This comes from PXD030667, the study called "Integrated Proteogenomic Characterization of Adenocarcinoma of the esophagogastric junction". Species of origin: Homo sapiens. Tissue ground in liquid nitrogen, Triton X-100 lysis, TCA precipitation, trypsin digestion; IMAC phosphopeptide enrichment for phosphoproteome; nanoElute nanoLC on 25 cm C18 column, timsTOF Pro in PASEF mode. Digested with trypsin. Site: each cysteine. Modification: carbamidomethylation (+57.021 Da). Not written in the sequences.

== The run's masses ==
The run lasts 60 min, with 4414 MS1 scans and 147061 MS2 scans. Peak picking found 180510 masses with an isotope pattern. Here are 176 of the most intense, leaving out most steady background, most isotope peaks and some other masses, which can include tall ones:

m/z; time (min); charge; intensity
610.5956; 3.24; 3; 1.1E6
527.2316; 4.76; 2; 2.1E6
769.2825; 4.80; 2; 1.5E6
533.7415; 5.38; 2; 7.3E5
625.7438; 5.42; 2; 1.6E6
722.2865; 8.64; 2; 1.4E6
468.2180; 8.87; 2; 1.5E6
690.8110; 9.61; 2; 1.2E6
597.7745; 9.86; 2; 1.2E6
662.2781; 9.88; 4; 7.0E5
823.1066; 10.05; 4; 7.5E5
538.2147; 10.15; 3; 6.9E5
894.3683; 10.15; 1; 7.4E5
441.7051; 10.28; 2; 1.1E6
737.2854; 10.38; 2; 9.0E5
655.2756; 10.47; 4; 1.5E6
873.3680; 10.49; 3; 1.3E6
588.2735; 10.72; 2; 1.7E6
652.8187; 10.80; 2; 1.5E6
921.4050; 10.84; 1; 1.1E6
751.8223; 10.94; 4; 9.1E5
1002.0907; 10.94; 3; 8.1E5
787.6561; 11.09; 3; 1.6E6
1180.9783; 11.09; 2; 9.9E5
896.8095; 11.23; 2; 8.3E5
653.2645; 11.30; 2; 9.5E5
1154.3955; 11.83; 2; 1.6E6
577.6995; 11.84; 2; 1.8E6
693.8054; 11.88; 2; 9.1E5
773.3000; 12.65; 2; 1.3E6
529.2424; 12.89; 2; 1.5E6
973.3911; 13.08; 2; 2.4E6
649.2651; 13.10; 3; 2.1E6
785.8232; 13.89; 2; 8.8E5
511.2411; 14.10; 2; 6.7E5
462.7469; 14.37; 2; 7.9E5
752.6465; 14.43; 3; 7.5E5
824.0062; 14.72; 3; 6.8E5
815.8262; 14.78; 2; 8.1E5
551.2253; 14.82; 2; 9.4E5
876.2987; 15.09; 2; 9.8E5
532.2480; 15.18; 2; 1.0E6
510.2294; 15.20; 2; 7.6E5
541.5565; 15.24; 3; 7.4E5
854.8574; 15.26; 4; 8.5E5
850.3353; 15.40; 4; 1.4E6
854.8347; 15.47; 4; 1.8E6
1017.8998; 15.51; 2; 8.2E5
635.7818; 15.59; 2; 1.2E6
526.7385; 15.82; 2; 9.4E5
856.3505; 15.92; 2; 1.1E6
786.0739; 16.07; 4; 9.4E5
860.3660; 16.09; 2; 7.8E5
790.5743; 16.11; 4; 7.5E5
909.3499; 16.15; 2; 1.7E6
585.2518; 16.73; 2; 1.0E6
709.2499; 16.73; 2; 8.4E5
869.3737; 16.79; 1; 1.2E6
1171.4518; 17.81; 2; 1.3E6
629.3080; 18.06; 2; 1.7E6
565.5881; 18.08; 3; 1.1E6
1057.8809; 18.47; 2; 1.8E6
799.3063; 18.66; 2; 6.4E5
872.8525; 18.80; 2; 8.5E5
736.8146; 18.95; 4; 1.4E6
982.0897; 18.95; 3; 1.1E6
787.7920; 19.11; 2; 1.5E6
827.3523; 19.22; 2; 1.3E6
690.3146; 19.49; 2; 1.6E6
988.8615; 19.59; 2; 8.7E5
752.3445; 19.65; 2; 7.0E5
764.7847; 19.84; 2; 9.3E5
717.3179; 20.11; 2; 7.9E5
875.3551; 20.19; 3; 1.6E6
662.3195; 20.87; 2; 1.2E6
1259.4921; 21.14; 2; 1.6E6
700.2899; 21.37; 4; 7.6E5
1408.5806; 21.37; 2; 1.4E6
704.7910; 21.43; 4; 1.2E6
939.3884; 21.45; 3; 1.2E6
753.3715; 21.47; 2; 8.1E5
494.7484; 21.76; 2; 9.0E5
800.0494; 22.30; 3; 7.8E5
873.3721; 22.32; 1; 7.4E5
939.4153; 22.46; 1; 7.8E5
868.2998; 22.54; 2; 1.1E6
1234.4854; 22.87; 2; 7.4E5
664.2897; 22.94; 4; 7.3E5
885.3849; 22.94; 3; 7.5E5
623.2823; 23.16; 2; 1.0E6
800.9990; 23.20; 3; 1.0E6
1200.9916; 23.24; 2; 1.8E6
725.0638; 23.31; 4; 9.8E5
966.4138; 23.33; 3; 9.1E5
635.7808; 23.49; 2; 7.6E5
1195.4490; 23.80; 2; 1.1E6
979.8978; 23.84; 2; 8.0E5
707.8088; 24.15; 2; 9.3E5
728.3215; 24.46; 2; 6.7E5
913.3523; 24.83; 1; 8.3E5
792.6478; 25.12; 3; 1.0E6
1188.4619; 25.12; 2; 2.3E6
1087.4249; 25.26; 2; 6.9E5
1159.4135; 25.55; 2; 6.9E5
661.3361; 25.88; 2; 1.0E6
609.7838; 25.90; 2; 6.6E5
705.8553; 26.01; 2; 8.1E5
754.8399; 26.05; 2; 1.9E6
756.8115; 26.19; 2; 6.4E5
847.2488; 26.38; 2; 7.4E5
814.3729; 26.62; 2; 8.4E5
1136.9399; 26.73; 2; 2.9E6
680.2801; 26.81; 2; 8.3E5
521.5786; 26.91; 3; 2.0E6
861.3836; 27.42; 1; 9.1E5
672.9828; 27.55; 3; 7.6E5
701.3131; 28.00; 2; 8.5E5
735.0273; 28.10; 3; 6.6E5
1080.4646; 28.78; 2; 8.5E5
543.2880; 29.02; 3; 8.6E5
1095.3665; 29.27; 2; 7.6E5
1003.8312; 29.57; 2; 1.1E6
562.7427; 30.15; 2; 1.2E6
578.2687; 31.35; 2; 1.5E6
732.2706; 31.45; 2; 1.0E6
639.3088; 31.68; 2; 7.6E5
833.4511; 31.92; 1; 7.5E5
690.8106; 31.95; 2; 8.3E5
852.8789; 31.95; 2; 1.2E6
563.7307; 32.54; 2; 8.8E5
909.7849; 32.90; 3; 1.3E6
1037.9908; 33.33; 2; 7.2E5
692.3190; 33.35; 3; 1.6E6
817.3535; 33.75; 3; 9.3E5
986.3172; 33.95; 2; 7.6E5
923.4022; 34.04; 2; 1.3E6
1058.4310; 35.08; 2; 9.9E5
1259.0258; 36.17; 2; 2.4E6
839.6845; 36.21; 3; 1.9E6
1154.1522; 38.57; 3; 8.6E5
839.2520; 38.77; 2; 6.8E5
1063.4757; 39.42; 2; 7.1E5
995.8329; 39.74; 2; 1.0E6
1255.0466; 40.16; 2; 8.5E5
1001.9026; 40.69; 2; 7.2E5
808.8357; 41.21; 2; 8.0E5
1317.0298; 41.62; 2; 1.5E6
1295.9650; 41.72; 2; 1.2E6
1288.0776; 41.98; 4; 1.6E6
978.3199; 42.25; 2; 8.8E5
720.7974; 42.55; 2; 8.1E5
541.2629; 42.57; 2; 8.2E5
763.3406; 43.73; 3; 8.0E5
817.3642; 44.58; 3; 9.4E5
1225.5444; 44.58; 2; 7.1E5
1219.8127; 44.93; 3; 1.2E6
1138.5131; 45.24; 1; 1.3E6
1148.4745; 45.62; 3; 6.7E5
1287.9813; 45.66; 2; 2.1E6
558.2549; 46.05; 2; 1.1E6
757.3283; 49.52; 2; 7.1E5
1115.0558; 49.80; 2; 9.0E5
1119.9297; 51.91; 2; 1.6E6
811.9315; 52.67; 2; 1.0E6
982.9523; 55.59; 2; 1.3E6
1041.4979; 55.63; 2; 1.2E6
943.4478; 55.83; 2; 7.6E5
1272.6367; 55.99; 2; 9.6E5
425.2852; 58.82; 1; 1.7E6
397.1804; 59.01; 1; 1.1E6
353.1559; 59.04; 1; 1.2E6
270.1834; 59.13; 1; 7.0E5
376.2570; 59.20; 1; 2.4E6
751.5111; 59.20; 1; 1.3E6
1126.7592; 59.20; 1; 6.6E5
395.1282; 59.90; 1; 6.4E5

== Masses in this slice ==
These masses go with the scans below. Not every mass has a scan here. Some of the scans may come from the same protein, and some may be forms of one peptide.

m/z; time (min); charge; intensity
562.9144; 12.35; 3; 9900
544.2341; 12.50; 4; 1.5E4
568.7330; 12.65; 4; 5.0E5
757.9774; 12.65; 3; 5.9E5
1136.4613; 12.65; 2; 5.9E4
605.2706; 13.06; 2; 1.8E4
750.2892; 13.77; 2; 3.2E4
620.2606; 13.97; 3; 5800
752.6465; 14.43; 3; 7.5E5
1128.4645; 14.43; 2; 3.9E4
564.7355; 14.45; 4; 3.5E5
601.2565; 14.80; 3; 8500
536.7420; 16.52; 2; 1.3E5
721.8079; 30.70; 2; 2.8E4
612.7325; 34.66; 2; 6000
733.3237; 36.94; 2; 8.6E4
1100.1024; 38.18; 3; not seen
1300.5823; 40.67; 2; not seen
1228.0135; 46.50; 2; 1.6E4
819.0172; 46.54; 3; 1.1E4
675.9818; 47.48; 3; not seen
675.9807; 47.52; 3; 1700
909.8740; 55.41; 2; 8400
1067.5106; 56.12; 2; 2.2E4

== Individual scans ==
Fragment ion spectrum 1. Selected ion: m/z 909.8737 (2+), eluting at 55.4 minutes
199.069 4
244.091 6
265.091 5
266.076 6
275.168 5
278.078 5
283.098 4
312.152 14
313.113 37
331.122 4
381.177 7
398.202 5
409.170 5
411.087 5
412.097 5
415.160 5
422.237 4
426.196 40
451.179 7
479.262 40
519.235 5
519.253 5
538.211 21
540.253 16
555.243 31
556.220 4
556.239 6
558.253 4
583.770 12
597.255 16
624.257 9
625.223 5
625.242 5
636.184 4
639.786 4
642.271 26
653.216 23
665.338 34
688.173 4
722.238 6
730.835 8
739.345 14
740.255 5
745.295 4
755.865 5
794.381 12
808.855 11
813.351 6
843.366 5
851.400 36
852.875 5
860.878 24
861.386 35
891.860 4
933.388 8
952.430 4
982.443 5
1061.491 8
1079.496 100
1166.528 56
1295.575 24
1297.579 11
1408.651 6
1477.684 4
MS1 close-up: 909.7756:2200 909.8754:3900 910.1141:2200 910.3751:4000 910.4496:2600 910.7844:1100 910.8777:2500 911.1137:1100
Peak assignments: 275.168 is y2, 422.237 is y3, 479.262 is y4, 665.338 is y5, 794.381 is y6, 851.400 is y7, 982.443 is y8, 1079.496 is y9, 540.253 is y9^2+, 1166.528 is y10, 583.770 is y10^2+, 1295.575 is y11, 1408.651 is y12, 244.091 is b2, 411.087 is b3, 653.216 is b5, 740.255 is b6, 1061.491 is y9-H2O, 639.786 is y11-NH3^2+, 1477.684 is y13-H3PO4, 739.345 is y13-H3PO4^2+, 313.113 is b3-H3PO4, 426.196 is b4-H3PO4, 555.243 is b5-H3PO4, 636.184 is b5-NH3, 642.271 is b6-H3PO4, 722.238 is b6-H2O, 625.223 is a5, 860.878 is precursor-H3PO4^2+, 519.235 is internal WGFQ, 861.386 is precursor-H3PO4^2+ isotope
Possible peptides: {"NES[Phospho]LESPMGEWGFQK": "99%"}
Protein: Starch-binding domain-containing protein 1 (STBD1, O95210)

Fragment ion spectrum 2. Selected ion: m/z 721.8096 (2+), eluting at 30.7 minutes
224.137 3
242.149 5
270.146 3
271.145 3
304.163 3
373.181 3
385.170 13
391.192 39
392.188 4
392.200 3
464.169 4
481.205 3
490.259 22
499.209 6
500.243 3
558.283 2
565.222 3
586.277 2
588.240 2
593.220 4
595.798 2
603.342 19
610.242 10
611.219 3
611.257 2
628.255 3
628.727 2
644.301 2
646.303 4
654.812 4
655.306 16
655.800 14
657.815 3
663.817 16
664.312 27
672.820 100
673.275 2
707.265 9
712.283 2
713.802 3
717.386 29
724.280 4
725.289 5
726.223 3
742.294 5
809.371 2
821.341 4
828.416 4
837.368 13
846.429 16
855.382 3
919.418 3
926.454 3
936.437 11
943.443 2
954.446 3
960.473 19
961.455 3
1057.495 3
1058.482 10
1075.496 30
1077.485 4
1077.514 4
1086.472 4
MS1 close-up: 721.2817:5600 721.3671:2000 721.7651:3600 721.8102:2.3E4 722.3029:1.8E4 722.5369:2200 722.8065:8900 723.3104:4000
Peak assignments: 304.163 is y2, 391.192 is y3, 490.259 is y4, 603.342 is y5, 717.386 is y6, 846.429 is y7, 960.473 is y8, 1075.496 is y9, 373.181 is y3-H2O, 828.416 is y7-H2O, 943.443 is y8-NH3, 1057.495 is y9-H2O, 586.277 is y10-NH3^2+, 270.146 is b3-H3PO4, 385.170 is b4-H3PO4, 499.209 is b5-H3PO4, 628.255 is b6-H3PO4, 742.294 is b7-H3PO4, 855.382 is b8-H3PO4, 954.446 is b9-H3PO4, 672.820 is precursor-H3PO4^2+
Possible peptides: {"SS[Phospho]IDNENLVSER": "55%", "S[Phospho]SIDNENLVSER": "45%"}
The fragments leave the site open.
Protein: A-kinase anchor protein 9 (AKAP9, Q99996)

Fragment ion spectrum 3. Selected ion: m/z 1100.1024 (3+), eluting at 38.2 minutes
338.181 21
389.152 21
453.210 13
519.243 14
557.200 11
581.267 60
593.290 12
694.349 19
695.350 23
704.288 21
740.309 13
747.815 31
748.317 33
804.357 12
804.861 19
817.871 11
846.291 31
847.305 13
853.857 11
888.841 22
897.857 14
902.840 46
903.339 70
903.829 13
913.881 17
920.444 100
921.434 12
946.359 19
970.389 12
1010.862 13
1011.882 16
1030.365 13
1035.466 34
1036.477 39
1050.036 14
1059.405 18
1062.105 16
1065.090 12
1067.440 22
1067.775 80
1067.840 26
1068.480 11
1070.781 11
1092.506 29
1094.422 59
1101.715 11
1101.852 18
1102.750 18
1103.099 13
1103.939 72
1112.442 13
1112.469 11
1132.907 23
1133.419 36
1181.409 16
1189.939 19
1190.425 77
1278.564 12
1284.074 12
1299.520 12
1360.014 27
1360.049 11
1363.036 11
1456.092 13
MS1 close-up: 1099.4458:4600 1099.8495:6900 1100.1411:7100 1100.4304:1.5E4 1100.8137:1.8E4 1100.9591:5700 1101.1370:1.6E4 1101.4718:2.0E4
Peak assignments: 338.181 is y2, 453.210 is y3, 581.267 is y4, 694.349 is y5, 920.444 is y7, 1035.466 is y8, 1278.564 is y10, 747.815 is y12^2+, 804.357 is y13^2+, 1011.882 is y16^2+, 1112.442 is y18^2+, 1363.036 is y22^2+, 389.152 is b3, 846.291 is b14^2+, 902.840 is b15^2+, 946.359 is b16^2+, 1010.862 is b17^2+, 1189.939 is b20^2+, 1103.939 is y18-NH3^2+, 557.200 is b5-NH3, 1059.405 is b18-NH3^2+, 1181.409 is b20-NH3^2+, 1067.440 is precursor-H3PO4^3+, 1094.422 is precursor-NH3^3+, 748.317 is y12^2+ isotope, 804.861 is y13^2+ isotope, 903.339 is b15^2+ isotope, 1036.477 is y8 isotope
Possible peptides: {"CEVNAEDKENSGDY[Phospho]ISENEDPELQDYR": "60%", "CEVNAEDKENS[Phospho]GDYISENEDPELQDYR": "35%"}
The fragments leave the site open.
Protein: A-kinase anchor protein 9 (AKAP9, Q99996)

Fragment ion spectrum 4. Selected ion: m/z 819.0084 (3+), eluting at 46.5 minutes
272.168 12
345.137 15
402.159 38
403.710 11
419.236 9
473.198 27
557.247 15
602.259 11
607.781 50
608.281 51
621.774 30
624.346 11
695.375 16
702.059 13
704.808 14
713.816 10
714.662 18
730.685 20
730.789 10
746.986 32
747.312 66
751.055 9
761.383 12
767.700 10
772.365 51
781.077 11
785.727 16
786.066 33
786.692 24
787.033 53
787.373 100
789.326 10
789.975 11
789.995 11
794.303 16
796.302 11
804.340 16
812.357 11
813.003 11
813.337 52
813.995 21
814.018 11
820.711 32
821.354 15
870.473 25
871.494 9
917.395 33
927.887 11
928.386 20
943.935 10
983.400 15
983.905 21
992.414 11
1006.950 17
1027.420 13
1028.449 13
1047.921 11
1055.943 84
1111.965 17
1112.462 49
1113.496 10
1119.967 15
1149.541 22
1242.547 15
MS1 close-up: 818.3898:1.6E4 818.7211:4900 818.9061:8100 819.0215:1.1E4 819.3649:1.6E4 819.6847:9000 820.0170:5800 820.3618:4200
Peak assignments: 927.887 is y16^2+, 1027.420 is y18^2+, 1055.943 is y19^2+, 1119.967 is y20^2+, 746.986 is y20^3+, 789.995 is y21^3+, 345.137 is b3, 402.159 is b4, 473.198 is b5, 730.789 is b13^2+, 796.302 is b14^2+, 1006.950 is y19-H3PO4^2+, 983.400 is b10-H3PO4, 747.312 is b14-H3PO4^2+, 813.003 is precursor-H2O^3+, 813.337 is precursor-NH3^3+, 928.386 is y16^2+ isotope
Possible peptides: {"SEQGAQDS[Phospho]PTHLEMMESELAGK": "35%", "SEQGAQDSPTHLEMMES[Phospho]ELAGK": "25%", "SEQGAQDSPT[Phospho]HLEMMESELAGK": "5%"}
The fragments leave the site open.
Protein: A-kinase anchor protein 9 (AKAP9, Q99996), if the peptide is right

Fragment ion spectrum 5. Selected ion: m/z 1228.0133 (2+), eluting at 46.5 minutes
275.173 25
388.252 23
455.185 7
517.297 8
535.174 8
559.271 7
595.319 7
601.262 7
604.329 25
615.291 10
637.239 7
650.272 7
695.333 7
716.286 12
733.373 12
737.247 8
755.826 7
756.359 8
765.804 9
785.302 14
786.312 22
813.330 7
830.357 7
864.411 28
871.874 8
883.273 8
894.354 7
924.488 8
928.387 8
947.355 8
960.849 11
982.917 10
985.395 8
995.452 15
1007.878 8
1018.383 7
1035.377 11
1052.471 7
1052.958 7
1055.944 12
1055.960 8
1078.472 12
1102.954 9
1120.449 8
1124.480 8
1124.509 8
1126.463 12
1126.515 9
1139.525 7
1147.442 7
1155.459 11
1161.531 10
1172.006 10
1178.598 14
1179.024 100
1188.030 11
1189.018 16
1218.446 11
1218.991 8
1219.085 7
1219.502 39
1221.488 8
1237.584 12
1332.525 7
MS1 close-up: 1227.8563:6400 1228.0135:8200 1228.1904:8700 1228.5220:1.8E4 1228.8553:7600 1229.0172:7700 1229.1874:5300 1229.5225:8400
Peak assignments: 275.173 is y3, 388.252 is y4, 517.297 is y5, 604.329 is y6, 733.373 is y7, 864.411 is y8, 995.452 is y9, 1124.509 is y10, 1237.584 is y11, 1055.944 is y19^2+, 601.262 is b6, 716.286 is b7, 883.273 is b8, 1218.446 is b11, 1126.463 is b20^2+, 982.917 is y17-H2O^2+, 455.185 is b5-H2O, 785.302 is b8-H3PO4, 1120.449 is b11-H3PO4, 960.849 is b17-H2O^2+, 985.395 is b18-H3PO4^2+, 1179.024 is precursor-H3PO4^2+, 1218.991 is precursor-H2O^2+, 1219.502 is precursor-NH3^2+
Possible peptides: {"SEQGAQDS[Phospho]PTHLEMMESELAGK": "95%"}
Protein: A-kinase anchor protein 9 (AKAP9, Q99996)

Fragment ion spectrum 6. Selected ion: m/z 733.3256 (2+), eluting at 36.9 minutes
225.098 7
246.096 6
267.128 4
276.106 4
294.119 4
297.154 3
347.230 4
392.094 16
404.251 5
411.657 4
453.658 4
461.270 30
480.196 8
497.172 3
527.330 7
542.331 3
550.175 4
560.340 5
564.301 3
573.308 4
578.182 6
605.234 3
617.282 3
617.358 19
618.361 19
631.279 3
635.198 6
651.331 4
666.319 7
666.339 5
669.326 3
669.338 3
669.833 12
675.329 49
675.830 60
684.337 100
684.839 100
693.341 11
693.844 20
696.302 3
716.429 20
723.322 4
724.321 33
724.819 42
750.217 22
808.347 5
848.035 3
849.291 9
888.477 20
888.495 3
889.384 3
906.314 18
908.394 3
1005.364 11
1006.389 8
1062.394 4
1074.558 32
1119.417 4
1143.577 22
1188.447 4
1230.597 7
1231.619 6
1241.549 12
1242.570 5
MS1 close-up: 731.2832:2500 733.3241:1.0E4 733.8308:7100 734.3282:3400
Peak assignments: 347.230 is y3, 404.251 is y4, 461.270 is y5, 560.340 is y6, 617.358 is y7, 716.429 is y8, 888.477 is y10, 1074.558 is y11, 1241.549 is y12, 225.098 is b2, 392.094 is b3, 578.182 is b4, 635.198 is b5, 750.217 is b6, 849.291 is b7, 906.314 is b8, 453.658 is b8^2+, 1005.364 is b9, 1062.394 is b10, 1119.417 is b11, 542.331 is y6-H2O, 1143.577 is y12-H3PO4, 1230.597 is y13-H3PO4, 294.119 is b3-H3PO4, 480.196 is b4-H3PO4, 808.347 is b8-H3PO4, 1188.447 is b12-H2O, 550.175 is a4, 684.337 is precursor-H3PO4^2+, 724.321 is precursor-H2O^2+, 724.819 is precursor-NH3^2+, 684.839 is precursor-H3PO4^2+ isotope
Possible peptides: {"HSS[Phospho]WGDVGVGGSLK": "99%"}
Protein: Starch-binding domain-containing protein 1 (STBD1, O95210)

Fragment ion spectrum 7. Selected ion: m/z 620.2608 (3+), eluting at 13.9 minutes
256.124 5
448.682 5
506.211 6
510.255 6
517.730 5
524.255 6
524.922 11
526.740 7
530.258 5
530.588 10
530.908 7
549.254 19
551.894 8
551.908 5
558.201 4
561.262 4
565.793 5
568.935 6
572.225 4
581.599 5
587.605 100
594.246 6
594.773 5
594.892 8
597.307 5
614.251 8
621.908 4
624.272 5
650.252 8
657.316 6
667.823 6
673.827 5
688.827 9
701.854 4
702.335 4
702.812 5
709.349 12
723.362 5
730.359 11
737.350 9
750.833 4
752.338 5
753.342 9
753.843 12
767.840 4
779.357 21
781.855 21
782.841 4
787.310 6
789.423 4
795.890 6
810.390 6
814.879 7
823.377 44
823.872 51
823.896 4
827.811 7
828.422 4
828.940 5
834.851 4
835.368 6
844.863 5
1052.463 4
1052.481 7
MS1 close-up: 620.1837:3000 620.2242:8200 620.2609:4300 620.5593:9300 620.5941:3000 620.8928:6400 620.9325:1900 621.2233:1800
Peak assignments: 750.833 is y14^2+, 779.357 is y15^2+, 650.252 is b7, 787.310 is b8, 1052.463 is b10, 526.740 is b10^2+, 688.827 is b14^2+, 753.342 is b15^2+, 781.855 is b16^2+, 709.349 is y8-H3PO4, 701.854 is y14-H3PO4^2+, 730.359 is y15-H3PO4^2+, 835.368 is y16-NH3^2+, 517.730 is b10-H2O^2+, 594.773 is b12-H2O^2+, 823.377 is b17-H3PO4^2+, 587.605 is precursor-H3PO4^3+, 753.843 is b15^2+ isotope, 823.872 is b17-H3PO4^2+ isotope
Possible peptides: {"GDEGPGHHHKPGLGEGT[Phospho]P": "99%"}
Protein: Protein S100-A9 (S100A9, P06702)

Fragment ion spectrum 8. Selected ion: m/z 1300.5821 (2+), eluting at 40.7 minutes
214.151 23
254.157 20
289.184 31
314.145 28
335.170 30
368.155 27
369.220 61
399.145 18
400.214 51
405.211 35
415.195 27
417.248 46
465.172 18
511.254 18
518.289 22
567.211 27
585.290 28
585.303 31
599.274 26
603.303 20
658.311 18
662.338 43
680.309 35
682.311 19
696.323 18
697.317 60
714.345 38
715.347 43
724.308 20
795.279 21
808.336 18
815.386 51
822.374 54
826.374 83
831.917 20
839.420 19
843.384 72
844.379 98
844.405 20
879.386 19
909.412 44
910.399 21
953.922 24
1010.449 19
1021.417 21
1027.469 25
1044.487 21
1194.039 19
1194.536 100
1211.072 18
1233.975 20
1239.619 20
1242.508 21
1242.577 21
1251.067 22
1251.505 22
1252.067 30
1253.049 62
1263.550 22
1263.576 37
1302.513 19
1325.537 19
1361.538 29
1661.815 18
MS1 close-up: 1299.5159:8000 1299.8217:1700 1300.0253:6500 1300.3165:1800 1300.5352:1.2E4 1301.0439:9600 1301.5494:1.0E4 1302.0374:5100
Peak assignments: 405.211 is y3, 518.289 is y4, 662.338 is y6, 822.374 is y7, 909.412 is y8, 1010.449 is y9, 1194.536 is y11, 1361.538 is y12, 879.386 is y16^2+, 400.214 is b4, 585.303 is b6, 714.345 is b7, 843.384 is b8, 1027.469 is b10, 1239.619 is b12, 1263.576 is y12-H3PO4, 511.254 is b5-NH3, 696.323 is b7-H2O, 697.317 is b7-NH3, 815.386 is a8, 314.145 is internal GQQ, 415.195 is internal TGQQ
Possible peptides: {"LTGQQGEEPSLVS[Phospho]PSTSCGSLTER": "99%"}
Protein: A-kinase anchor protein 9 (AKAP9, Q99996)

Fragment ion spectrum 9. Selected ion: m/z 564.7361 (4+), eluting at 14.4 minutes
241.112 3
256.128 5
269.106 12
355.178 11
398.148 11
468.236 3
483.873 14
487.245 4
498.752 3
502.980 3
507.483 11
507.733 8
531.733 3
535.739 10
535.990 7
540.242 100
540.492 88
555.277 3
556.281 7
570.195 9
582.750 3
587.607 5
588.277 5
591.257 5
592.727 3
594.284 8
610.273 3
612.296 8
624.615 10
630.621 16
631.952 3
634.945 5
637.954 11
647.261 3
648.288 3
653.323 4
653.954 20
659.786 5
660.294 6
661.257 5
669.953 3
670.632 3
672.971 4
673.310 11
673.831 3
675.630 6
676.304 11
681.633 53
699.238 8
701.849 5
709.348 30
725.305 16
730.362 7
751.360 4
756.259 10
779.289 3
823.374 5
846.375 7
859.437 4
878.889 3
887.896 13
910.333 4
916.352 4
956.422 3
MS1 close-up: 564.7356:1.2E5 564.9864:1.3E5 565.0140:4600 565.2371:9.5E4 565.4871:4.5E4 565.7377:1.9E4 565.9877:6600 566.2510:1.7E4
Peak assignments: 269.106 is b2, 398.148 is b3, 570.195 is b5, 699.238 is b6, 756.259 is b7, 910.333 is b9, 592.727 is b11^2+, 661.257 is b12^2+, 725.305 is b13^2+, 483.873 is b13^3+, 634.945 is b18^3+, 653.954 is b19^3+, 256.128 is y3-H3PO4, 555.277 is y6-H3PO4, 612.296 is y7-H3PO4, 709.348 is y8-H3PO4, 556.281 is y11-H3PO4^2+, 653.323 is y13-H3PO4^2+, 701.849 is y14-H3PO4^2+, 730.362 is y15-H3PO4^2+, 878.889 is b17-NH3^2+, 241.112 is a2, 540.242 is precursor-H3PO4^4+, 540.492 is precursor-H3PO4^4+ isotope
Possible peptides: {"MHEGDEGPGHHHKPGLGEGT[Phospho]P": "99%"}
Protein: Protein S100-A9 (S100A9, P06702)

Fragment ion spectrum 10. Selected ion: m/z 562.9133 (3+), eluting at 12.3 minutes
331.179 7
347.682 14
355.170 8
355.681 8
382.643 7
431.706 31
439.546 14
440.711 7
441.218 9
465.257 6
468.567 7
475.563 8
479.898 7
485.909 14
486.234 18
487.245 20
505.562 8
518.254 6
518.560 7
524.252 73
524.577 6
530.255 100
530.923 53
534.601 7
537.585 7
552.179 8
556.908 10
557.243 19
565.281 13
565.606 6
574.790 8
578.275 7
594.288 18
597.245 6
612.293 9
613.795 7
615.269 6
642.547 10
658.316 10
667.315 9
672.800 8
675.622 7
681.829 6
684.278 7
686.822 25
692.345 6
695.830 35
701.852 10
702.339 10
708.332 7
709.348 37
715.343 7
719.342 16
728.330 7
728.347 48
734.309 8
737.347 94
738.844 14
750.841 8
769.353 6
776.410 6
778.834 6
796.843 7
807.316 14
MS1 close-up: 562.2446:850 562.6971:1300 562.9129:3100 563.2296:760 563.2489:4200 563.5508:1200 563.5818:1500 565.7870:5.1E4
Relative to scan 7, the neutral mass is about 172.04 Da lighter. Recurring here: scan 7's y14^2+. Shifted by that mass, divided by the ion's charge: that scan's b8 to 615.269 (b6 here), b10^2+ to 440.711 (b8^2+ here), b15^2+ to 667.315 (b13^2+ here), b16^2+ to 695.830 (b14^2+ here).
Peak assignments: 807.316 is y8, 750.841 is y14^2+, 615.269 is b6, 440.711 is b8^2+, 667.315 is b13^2+, 695.830 is b14^2+, 612.293 is y7-H3PO4, 709.348 is y8-H3PO4, 701.852 is y14-H3PO4^2+, 597.245 is b6-H2O, 734.309 is b7-H2O, 431.706 is b8-H2O^2+, 565.281 is b11-H2O^2+, 594.288 is b12-NH3^2+, 658.316 is b13-H2O^2+, 686.822 is b14-H2O^2+, 737.347 is b15-H3PO4^2+, 530.255 is precursor-H3PO4^3+, 556.908 is precursor-H2O^3+, 557.243 is precursor-NH3^3+
Possible peptides: {"EGPGHHHKPGLGEGT[Phospho]P": "80%"}
Protein: Protein S100-A9 (S100A9, P06702), if the peptide is right

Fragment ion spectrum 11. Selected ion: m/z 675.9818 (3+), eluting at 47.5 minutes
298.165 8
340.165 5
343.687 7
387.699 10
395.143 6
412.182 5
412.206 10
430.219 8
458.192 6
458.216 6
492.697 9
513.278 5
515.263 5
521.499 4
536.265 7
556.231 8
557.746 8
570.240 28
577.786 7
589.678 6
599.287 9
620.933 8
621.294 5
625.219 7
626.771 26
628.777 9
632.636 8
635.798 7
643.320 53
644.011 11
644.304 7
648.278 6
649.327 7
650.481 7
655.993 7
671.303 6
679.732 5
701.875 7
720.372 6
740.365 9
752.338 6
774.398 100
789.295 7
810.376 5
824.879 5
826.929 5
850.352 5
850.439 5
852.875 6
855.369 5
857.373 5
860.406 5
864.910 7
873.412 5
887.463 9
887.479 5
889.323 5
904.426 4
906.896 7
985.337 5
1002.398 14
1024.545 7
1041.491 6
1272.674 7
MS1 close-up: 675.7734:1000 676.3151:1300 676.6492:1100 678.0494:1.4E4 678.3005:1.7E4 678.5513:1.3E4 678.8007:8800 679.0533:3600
Peak assignments: 774.398 is y8, 387.699 is y8^2+, 887.479 is y9, 1024.545 is y10, 625.219 is b4, 889.323 is b6, 1002.398 is b7, 570.240 is b8^2+, 626.771 is b9^2+, 855.369 is b14^2+, 412.206 is b3-H3PO4, 904.426 is b7-H3PO4, 492.697 is b7-H2O^2+, 1041.491 is b8-H3PO4, 577.786 is b9-H3PO4^2+, 643.320 is precursor-H3PO4^3+, 515.263 is internal YTLH
Possible peptides: {"RWS[Phospho]DYTLHLPTGSDVAK": "55%", "RWSDYT[Phospho]LHLPTGSDVAK": "25%", "RWSDY[Phospho]TLHLPTGSDVAK": "10%"}
The fragments leave the site open.
Protein: Transmembrane protein 168 (TMEM168, Q9H0V1)

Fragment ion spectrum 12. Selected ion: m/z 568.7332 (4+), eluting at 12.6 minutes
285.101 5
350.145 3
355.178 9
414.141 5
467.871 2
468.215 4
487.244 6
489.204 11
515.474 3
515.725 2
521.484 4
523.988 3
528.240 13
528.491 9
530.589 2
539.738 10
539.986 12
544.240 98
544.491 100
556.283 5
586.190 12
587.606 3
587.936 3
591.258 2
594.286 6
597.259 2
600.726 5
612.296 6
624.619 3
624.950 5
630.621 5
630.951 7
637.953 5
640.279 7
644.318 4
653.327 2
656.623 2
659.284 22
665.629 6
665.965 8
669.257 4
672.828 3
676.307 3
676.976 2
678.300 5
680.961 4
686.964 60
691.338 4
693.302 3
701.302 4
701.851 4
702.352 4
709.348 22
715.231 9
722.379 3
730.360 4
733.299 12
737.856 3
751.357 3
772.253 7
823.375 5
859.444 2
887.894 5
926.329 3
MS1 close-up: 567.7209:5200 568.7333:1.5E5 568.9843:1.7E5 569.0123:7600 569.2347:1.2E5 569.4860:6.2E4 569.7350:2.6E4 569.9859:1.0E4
Relative to scan 9, this peptide measures about 15.99 Da heavier. Shifted by that mass: scan 9's b2 to 285.101, b3 to 414.141, b5 to 586.190, b6 to 715.231, b7 to 772.253.
Peak assignments: 468.215 is y9^2+, 285.101 is b2, 414.141 is b3, 586.190 is b5, 715.231 is b6, 772.253 is b7, 926.329 is b9, 600.726 is b11^2+, 669.257 is b12^2+, 733.299 is b13^2+, 489.204 is b13^3+, 597.259 is b17^3+, 640.279 is b18^3+, 659.284 is b19^3+, 612.296 is y7-H3PO4, 709.348 is y8-H3PO4, 556.283 is y11-H3PO4^2+, 653.327 is y13-H3PO4^2+, 693.302 is y13-H2O^2+, 701.851 is y14-H3PO4^2+, 730.360 is y15-H3PO4^2+, 350.145 is b3-CH4SO, 544.240 is precursor-H3PO4^4+, 544.491 is precursor-H3PO4^4+ isotope, 702.352 is y14-H3PO4^2+ isotope
Possible peptides: {"M[Oxidation]HEGDEGPGHHHKPGLGEGT[Phospho]P": "99%"}
Protein: Protein S100-A9 (S100A9, P06702)

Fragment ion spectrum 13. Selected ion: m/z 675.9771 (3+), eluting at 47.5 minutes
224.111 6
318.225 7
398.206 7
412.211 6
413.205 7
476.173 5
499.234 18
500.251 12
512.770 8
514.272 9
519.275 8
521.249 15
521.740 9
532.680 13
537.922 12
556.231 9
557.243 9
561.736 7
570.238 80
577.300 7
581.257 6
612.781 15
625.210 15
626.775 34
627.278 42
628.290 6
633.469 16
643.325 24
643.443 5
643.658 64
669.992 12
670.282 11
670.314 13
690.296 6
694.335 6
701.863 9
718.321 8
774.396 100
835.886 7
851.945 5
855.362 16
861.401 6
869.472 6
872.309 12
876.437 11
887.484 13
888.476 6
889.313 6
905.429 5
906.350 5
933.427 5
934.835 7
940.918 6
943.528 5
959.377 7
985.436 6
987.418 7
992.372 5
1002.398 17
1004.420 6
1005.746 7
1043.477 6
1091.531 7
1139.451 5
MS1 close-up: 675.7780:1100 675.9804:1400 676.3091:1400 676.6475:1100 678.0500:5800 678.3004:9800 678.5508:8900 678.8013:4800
Peak assignments: 519.275 is y5, 774.396 is y8, 887.484 is y9, 512.770 is y10^2+, 625.210 is b4, 889.313 is b6, 1002.398 is b7, 1139.451 is b8, 570.238 is b8^2+, 626.775 is b9^2+, 855.362 is b14^2+, 869.472 is y9-H2O, 412.211 is b3-H3PO4, 690.296 is b5-H3PO4, 521.249 is b8-H3PO4^2+, 643.325 is precursor-H3PO4^3+, 670.314 is precursor-NH3^3+, 627.278 is b9^2+ isotope
Possible peptides: {"RWS[Phospho]DYTLHLPTGSDVAK": "95%"}
Protein: Transmembrane protein 168 (TMEM168, Q9H0V1)

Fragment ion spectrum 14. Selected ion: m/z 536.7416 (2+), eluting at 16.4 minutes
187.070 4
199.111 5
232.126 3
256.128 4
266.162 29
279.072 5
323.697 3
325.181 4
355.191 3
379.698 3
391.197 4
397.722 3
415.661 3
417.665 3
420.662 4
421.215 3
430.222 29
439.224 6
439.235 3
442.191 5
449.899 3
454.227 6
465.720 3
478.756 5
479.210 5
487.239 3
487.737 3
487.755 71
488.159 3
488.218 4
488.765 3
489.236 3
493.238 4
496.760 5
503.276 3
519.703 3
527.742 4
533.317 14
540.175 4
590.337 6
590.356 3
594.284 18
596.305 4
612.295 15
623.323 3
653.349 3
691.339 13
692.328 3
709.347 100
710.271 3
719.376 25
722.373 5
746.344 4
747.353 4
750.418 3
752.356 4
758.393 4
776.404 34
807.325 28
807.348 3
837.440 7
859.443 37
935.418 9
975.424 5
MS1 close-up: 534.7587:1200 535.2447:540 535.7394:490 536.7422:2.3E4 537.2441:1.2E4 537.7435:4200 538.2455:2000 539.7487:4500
Peak assignments: 710.271 is y7, 807.325 is y8, 935.418 is y9, 266.162 is b2, 533.317 is b5, 590.337 is b6, 719.376 is b7, 776.404 is b8, 479.210 is b9^2+, 279.072 is y2-H2O, 256.128 is y3-H3PO4, 442.191 is y5-H3PO4, 612.295 is y7-H3PO4, 709.347 is y8-H3PO4, 837.440 is y9-H3PO4, 758.393 is b8-H2O, 379.698 is b8-H2O^2+, 859.443 is b9-H3PO4, 430.222 is b9-H3PO4^2+, 487.755 is precursor-H3PO4^2+, 527.742 is precursor-H2O^2+, 187.070 is internal GE, 454.227 is internal PGLGE
Possible peptides: {"HKPGLGEGT[Phospho]P": "99%"}
Protein: Protein S100-A9 (S100A9, P06702)

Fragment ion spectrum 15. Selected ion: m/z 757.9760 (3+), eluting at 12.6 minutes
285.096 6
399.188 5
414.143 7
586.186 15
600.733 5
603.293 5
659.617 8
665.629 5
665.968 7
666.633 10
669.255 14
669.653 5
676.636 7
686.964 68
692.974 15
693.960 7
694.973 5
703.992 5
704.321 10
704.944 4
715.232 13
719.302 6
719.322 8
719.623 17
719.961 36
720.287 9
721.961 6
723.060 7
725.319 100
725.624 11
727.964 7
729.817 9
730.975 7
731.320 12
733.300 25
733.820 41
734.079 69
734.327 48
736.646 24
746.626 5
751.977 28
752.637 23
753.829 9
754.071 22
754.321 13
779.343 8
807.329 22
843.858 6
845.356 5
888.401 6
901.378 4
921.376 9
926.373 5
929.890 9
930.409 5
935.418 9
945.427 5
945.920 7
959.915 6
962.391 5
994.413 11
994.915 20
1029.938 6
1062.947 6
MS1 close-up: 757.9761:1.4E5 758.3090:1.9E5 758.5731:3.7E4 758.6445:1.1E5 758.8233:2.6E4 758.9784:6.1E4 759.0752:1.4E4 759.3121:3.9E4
Same neutral mass as scan 12, at another charge and at about the same time. The peaks in common include that scan's b2, b3, b5, b6, b11^2+, b12^2+ and b13^2+.
Peak assignments: 807.329 is y8, 935.418 is y9, 779.343 is y15^2+, 843.858 is y16^2+, 901.378 is y17^2+, 929.890 is y18^2+, 994.413 is y19^2+, 1062.947 is y20^2+, 285.096 is b2, 414.143 is b3, 586.186 is b5, 715.232 is b6, 600.733 is b11^2+, 669.255 is b12^2+, 733.300 is b13^2+, 959.915 is b18^2+, 921.376 is y18-NH3^2+, 945.427 is y19-H3PO4^2+, 1029.938 is b20-H3PO4^2+, 725.319 is precursor-H3PO4^3+, 736.646 is precursor-CH4SO^3+, 751.977 is precursor-H2O^3+, 994.915 is y19^2+ isotope
Possible peptides: {"M[Oxidation]HEGDEGPGHHHKPGLGEGT[Phospho]P": "99%"}
Protein: Protein S100-A9 (S100A9, P06702)

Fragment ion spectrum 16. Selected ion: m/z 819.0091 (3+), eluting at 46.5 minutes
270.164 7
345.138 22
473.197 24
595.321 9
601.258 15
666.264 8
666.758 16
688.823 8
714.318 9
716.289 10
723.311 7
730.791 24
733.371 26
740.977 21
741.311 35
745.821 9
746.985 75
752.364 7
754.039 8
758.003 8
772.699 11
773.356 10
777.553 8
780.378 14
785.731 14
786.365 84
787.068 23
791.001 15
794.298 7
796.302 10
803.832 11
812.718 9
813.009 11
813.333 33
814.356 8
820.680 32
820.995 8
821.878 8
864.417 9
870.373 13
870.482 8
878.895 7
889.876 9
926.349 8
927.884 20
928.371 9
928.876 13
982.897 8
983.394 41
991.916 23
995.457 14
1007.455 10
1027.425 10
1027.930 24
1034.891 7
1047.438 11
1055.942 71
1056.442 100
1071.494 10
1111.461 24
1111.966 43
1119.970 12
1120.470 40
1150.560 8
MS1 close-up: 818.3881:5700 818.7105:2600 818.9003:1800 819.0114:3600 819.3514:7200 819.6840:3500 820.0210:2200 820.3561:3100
Same neutral mass as scan 5, at another charge and at about the same time. Shared peaks include that scan's b6, b7, y7, y8, y9 and y19^2+.
Peak assignments: 733.371 is y7, 864.417 is y8, 995.457 is y9, 870.373 is y15^2+, 927.884 is y16^2+, 991.916 is y17^2+, 1027.425 is y18^2+, 1055.942 is y19^2+, 1119.970 is y20^2+, 746.985 is y20^3+, 345.138 is b3, 473.197 is b5, 601.258 is b6, 716.289 is b7, 666.264 is b12^2+, 730.791 is b13^2+, 796.302 is b14^2+, 926.349 is b16^2+, 878.895 is y16-H3PO4^2+, 982.897 is y17-H2O^2+, 1047.438 is y19-NH3^2+, 1111.461 is y20-NH3^2+, 983.394 is b10-H3PO4, 1120.470 is b11-H3PO4, 813.009 is precursor-H2O^3+, 813.333 is precursor-NH3^3+, 1027.930 is y18^2+ isotope, 1056.442 is y19^2+ isotope, 1111.966 is y20-NH3^2+ isotope
Possible peptides: {"SEQGAQDS[Phospho]PTHLEMMESELAGK": "80%", "SEQGAQDSPT[Phospho]HLEMMESELAGK": "20%"}
The fragments leave the site open.
Protein: A-kinase anchor protein 9 (AKAP9, Q99996)

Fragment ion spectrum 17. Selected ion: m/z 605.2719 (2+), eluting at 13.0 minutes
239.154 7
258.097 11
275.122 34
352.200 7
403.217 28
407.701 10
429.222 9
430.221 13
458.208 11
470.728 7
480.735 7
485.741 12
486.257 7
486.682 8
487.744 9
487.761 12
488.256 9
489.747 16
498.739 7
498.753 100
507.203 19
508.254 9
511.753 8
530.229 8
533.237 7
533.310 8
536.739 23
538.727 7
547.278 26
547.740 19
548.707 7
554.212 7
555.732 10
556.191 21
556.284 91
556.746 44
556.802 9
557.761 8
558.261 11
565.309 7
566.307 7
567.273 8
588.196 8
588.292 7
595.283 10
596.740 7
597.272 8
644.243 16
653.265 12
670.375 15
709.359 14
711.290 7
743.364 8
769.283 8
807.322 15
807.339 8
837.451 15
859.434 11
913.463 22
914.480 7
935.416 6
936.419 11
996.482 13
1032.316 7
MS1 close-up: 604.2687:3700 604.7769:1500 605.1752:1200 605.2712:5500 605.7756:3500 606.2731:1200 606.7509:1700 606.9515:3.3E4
Compared with scan 14, the neutral mass is about 137.06 Da heavier. Recurring here: that scan's y8 and y9. Shifted by that mass, divided by the ion's charge: scan 14's b2 to 403.217 (b3 here), b5 to 670.375 (b6 here), b8 to 913.463 (b9 here), b9^2+ to 547.740 (b10^2+ here).
Peak assignments: 807.322 is y8, 935.416 is y9, 536.739 is y10^2+, 275.122 is b2, 403.217 is b3, 670.375 is b6, 913.463 is b9, 547.740 is b10^2+, 709.359 is y8-H3PO4, 837.451 is y9-H3PO4, 487.761 is y10-H3PO4^2+, 996.482 is b10-H3PO4, 498.753 is b10-H3PO4^2+, 538.727 is b10-H2O^2+, 556.284 is precursor-H3PO4^2+
Possible peptides: {"HHKPGLGEGT[Phospho]P": "99%"}
Protein: Protein S100-A9 (S100A9, P06702)

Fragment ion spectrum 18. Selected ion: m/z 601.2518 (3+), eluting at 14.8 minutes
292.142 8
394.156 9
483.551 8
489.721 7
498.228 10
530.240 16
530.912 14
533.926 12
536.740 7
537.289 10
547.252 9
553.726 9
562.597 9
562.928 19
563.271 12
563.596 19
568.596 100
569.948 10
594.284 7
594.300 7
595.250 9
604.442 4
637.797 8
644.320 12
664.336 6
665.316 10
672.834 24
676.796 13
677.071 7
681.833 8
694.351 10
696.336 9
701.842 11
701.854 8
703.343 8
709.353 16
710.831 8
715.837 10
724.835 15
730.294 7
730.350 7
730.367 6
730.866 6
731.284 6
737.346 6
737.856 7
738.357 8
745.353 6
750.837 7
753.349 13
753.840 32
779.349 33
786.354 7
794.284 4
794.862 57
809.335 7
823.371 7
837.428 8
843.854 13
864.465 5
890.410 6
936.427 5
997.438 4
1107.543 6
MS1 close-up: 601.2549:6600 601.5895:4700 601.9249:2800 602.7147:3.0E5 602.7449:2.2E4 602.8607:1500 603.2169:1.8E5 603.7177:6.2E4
Relative to scan 7, the neutral mass is about 57.03 Da lighter. Recurring here: that scan's y14^2+ and y15^2+. Shifted by that mass, divided by the ion's charge: that scan's b8 to 730.294 (b7 here), b10^2+ to 498.228 (b9^2+ here), b15^2+ to 724.835 (b14^2+ here), b16^2+ to 753.349 (b15^2+ here).
Peak assignments: 536.740 is y10^2+, 750.837 is y14^2+, 779.349 is y15^2+, 730.294 is b7, 498.228 is b9^2+, 724.835 is b14^2+, 753.349 is b15^2+, 843.854 is b16^2+, 709.353 is y8-H3PO4, 701.854 is y14-H3PO4^2+, 730.367 is y15-H3PO4^2+, 489.721 is b9-NH3^2+, 715.837 is b14-H2O^2+, 794.862 is b16-H3PO4^2+, 568.596 is precursor-H3PO4^3+, 595.250 is precursor-H2O^3+, 292.142 is internal PGH, 694.351 is internal PGHHHK, 730.866 is y15-H3PO4^2+ isotope
Possible peptides: {"DEGPGHHHKPGLGEGT[Phospho]P": "90%"}
Protein: Protein S100-A9 (S100A9, P06702)

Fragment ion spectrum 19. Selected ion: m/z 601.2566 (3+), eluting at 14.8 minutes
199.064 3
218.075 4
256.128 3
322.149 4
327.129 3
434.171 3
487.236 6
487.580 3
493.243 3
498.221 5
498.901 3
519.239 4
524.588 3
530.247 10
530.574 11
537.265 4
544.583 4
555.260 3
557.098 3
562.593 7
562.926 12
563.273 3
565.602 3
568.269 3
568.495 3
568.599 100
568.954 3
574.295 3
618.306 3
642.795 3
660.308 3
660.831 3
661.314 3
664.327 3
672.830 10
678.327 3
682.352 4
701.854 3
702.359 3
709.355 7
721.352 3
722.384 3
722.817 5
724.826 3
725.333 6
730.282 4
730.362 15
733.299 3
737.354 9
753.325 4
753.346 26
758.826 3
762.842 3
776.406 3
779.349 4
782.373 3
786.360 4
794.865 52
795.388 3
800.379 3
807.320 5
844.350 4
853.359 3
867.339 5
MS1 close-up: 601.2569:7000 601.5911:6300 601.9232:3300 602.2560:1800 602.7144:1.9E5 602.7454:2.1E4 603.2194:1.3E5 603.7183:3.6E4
The same precursor as scan 18 and at about the same time. The peaks in common include scan 18's b7, b9^2+, b14^2+, b15^2+ and y15^2+.
Peak assignments: 807.320 is y8, 779.349 is y15^2+, 730.282 is b7, 867.339 is b8, 434.171 is b8^2+, 498.221 is b9^2+, 660.308 is b13^2+, 724.826 is b14^2+, 753.346 is b15^2+, 256.128 is y3-H3PO4, 555.260 is y6-H3PO4, 709.355 is y8-H3PO4, 701.854 is y14-H3PO4^2+, 730.362 is y15-H3PO4^2+, 794.865 is b16-H3PO4^2+, 568.599 is precursor-H3PO4^3+, 702.359 is y14-H3PO4^2+ isotope
Possible peptides: {"DEGPGHHHKPGLGEGT[Phospho]P": "99%"}
Protein: Protein S100-A9 (S100A9, P06702)

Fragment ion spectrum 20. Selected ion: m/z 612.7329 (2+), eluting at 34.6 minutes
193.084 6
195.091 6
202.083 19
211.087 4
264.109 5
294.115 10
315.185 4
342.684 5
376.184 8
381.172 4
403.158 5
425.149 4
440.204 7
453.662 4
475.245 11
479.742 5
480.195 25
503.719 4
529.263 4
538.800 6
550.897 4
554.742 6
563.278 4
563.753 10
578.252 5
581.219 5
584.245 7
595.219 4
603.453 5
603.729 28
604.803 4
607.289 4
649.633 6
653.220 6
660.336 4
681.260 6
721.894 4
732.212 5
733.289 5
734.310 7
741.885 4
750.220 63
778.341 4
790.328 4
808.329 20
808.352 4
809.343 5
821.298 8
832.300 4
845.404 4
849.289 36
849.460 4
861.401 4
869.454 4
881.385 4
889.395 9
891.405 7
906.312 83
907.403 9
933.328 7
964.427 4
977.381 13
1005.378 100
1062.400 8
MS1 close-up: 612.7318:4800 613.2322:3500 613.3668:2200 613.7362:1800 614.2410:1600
Against scan 6, this peptide measures about 241.19 Da lighter. The peaks in common include that scan's b6, b7, b8, b8^2+, b9 and b10. Moved by the same mass: scan 6's y8 to 475.245 (y6 here).
Peak assignments: 376.184 is y5, 475.245 is y6, 750.220 is b6, 849.289 is b7, 425.149 is b7^2+, 906.312 is b8, 453.662 is b8^2+, 1005.378 is b9, 1062.400 is b10, 202.083 is y3-H2O, 294.115 is b3-H3PO4, 480.195 is b4-H3PO4, 732.212 is b6-H2O, 808.329 is b8-H3PO4, 907.403 is b9-H3PO4, 964.427 is b10-H3PO4, 821.298 is a7, 977.381 is a9, 603.729 is precursor-H2O^2+
Possible peptides: {"HSS[Phospho]WGDVGVGGS": "60%", "HS[Phospho]SWGDVGVGGS": "40%"}
The fragments leave the site open.
Protein: Starch-binding domain-containing protein 1 (STBD1, O95210)

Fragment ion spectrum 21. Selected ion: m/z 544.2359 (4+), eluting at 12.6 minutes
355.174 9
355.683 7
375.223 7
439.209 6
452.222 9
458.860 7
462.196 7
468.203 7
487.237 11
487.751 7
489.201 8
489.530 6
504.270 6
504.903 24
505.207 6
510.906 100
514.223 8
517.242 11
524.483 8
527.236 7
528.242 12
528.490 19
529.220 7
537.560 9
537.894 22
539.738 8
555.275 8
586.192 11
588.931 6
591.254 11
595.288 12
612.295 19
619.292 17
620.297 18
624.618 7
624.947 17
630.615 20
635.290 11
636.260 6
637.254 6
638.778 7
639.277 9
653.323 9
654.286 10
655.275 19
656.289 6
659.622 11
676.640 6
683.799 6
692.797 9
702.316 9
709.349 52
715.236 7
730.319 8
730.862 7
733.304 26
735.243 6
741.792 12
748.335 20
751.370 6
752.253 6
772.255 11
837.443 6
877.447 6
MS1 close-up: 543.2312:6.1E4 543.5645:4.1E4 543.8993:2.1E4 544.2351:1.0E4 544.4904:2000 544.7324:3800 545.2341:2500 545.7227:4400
Relative to scan 12, this peptide measures about 97.99 Da lighter. The peaks in common include scan 12's b5, b6, b7, b13^2+ and b13^3+.
Peak assignments: 555.275 is y6, 612.295 is y7, 709.349 is y8, 837.443 is y9, 487.751 is y10^2+, 653.323 is y13^2+, 487.237 is y15^3+, 630.615 is y19^3+, 586.192 is b5, 715.236 is b6, 772.255 is b7, 733.304 is b13^2+, 489.201 is b13^3+, 528.242 is precursor-CH4SO^4+, 539.738 is precursor-H2O^4+, 528.490 is precursor-CH4SO^4+ isotope
Possible peptides: {"M[Oxidation]HEGDEGPGHHHKPGLGEGT[Dehydrated]P": "50%", "M[Oxidation]HEGDEGPGHHHKPGLGE[Dehydrated]GTP": "35%"}
The fragments leave the site open.
Protein: Protein S100-A9 (S100A9, P06702)

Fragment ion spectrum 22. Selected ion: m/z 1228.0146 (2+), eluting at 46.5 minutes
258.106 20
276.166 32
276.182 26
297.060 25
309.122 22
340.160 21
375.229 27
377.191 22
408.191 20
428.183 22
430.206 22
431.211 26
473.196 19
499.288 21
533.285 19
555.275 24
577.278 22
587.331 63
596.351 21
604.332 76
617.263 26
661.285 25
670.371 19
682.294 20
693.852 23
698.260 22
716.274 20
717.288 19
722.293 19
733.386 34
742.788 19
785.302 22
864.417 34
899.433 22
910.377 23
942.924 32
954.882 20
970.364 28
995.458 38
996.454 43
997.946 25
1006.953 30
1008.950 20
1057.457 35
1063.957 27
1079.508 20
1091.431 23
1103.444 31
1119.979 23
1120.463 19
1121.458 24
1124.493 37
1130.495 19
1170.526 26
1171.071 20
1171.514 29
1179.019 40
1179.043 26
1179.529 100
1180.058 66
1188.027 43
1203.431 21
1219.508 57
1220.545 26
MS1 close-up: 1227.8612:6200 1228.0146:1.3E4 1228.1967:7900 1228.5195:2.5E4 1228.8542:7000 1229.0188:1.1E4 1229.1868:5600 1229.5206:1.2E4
Peak assignments: 604.332 is y6, 733.386 is y7, 864.417 is y8, 995.458 is y9, 1124.493 is y10, 1119.979 is y20^2+, 473.196 is b5, 716.274 is b7, 499.288 is y5-H2O, 1220.545 is y11-NH3, 942.924 is y17-H3PO4^2+, 1006.953 is y19-H3PO4^2+, 698.260 is b7-H2O, 785.302 is b8-H3PO4, 1120.463 is b11-H3PO4, 1179.019 is precursor-H3PO4^2+, 1219.508 is precursor-NH3^2+, 996.454 is y9 isotope, 1121.458 is b11-H3PO4 isotope, 1179.529 is precursor-H3PO4^2+ isotope
Possible peptides: {"SEQGAQDS[Phospho]PTHLEMMESELAGK": "50%", "SEQGAQDSPT[Phospho]HLEMMESELAGK": "30%", "S[Phospho]EQGAQDSPTHLEMMESELAGK": "20%"}
The fragments leave the site open.
Protein: A-kinase anchor protein 9 (AKAP9, Q99996)

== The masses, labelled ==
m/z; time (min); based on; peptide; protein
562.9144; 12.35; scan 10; EGPGHHHKPGLGEGT[Phospho]P (uncertain); S100A9, if the peptide is right
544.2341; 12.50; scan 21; M[Oxidation]HEGDEGPGHHHKPGLGEGT[Dehydrated]P (site uncertain); S100A9
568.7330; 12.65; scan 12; M[Oxidation]HEGDEGPGHHHKPGLGEGT[Phospho]P; S100A9
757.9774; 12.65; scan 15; M[Oxidation]HEGDEGPGHHHKPGLGEGT[Phospho]P; S100A9
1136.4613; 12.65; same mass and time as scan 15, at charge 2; M[Oxidation]HEGDEGPGHHHKPGLGEGT[Phospho]P; S100A9
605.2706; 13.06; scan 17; HHKPGLGEGT[Phospho]P; S100A9
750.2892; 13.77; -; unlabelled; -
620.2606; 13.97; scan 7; GDEGPGHHHKPGLGEGT[Phospho]P; S100A9
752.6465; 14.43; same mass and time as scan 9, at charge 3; MHEGDEGPGHHHKPGLGEGT[Phospho]P; S100A9
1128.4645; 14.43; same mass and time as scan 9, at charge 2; MHEGDEGPGHHHKPGLGEGT[Phospho]P; S100A9
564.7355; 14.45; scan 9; MHEGDEGPGHHHKPGLGEGT[Phospho]P; S100A9
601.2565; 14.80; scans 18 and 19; DEGPGHHHKPGLGEGT[Phospho]P; S100A9
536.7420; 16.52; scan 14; HKPGLGEGT[Phospho]P; S100A9
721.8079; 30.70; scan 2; SS[Phospho]IDNENLVSER (site uncertain); AKAP9
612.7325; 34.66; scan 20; HSS[Phospho]WGDVGVGGS (site uncertain); STBD1
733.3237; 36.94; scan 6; HSS[Phospho]WGDVGVGGSLK; STBD1
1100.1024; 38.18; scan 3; CEVNAEDKENSGDY[Phospho]ISENEDPELQDYR (site uncertain); AKAP9
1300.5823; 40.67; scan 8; LTGQQGEEPSLVS[Phospho]PSTSCGSLTER; AKAP9
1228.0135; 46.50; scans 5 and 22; SEQGAQDS[Phospho]PTHLEMMESELAGK; AKAP9
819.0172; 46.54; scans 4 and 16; SEQGAQDS[Phospho]PTHLEMMESELAGK (site uncertain); AKAP9
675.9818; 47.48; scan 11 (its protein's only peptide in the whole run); RWS[Phospho]DYTLHLPTGSDVAK (site uncertain); TMEM168 (rests on one peptide)
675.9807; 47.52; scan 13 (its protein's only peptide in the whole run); RWS[Phospho]DYTLHLPTGSDVAK; TMEM168 (rests on one peptide)
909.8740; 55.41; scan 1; NES[Phospho]LESPMGEWGFQK; STBD1
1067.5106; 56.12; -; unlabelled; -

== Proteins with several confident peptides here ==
- Scans 1, 6 and 20: 3 peptides of Starch-binding domain-containing protein 1 (STBD1, O95210). These scans cover residues 143-157 and 209-222 of its 358 residues.
- Scans 2, 3, 5, 8, 16 and 22: 4 peptides of A-kinase anchor protein 9 (AKAP9, Q99996). These scans cover residues 146-167, 1220-1246, 1641-1652 and 3564-3587 of its 3907 residues. Scan 4 may belong here too.
- Scans 7, 9, 12, 14, 15, 17, 18, 19 and 21: 5 peptides of Protein S100-A9 (S100A9, P06702). These scans cover residues 94-114 of its 114 residues. Scan 10 may belong here too.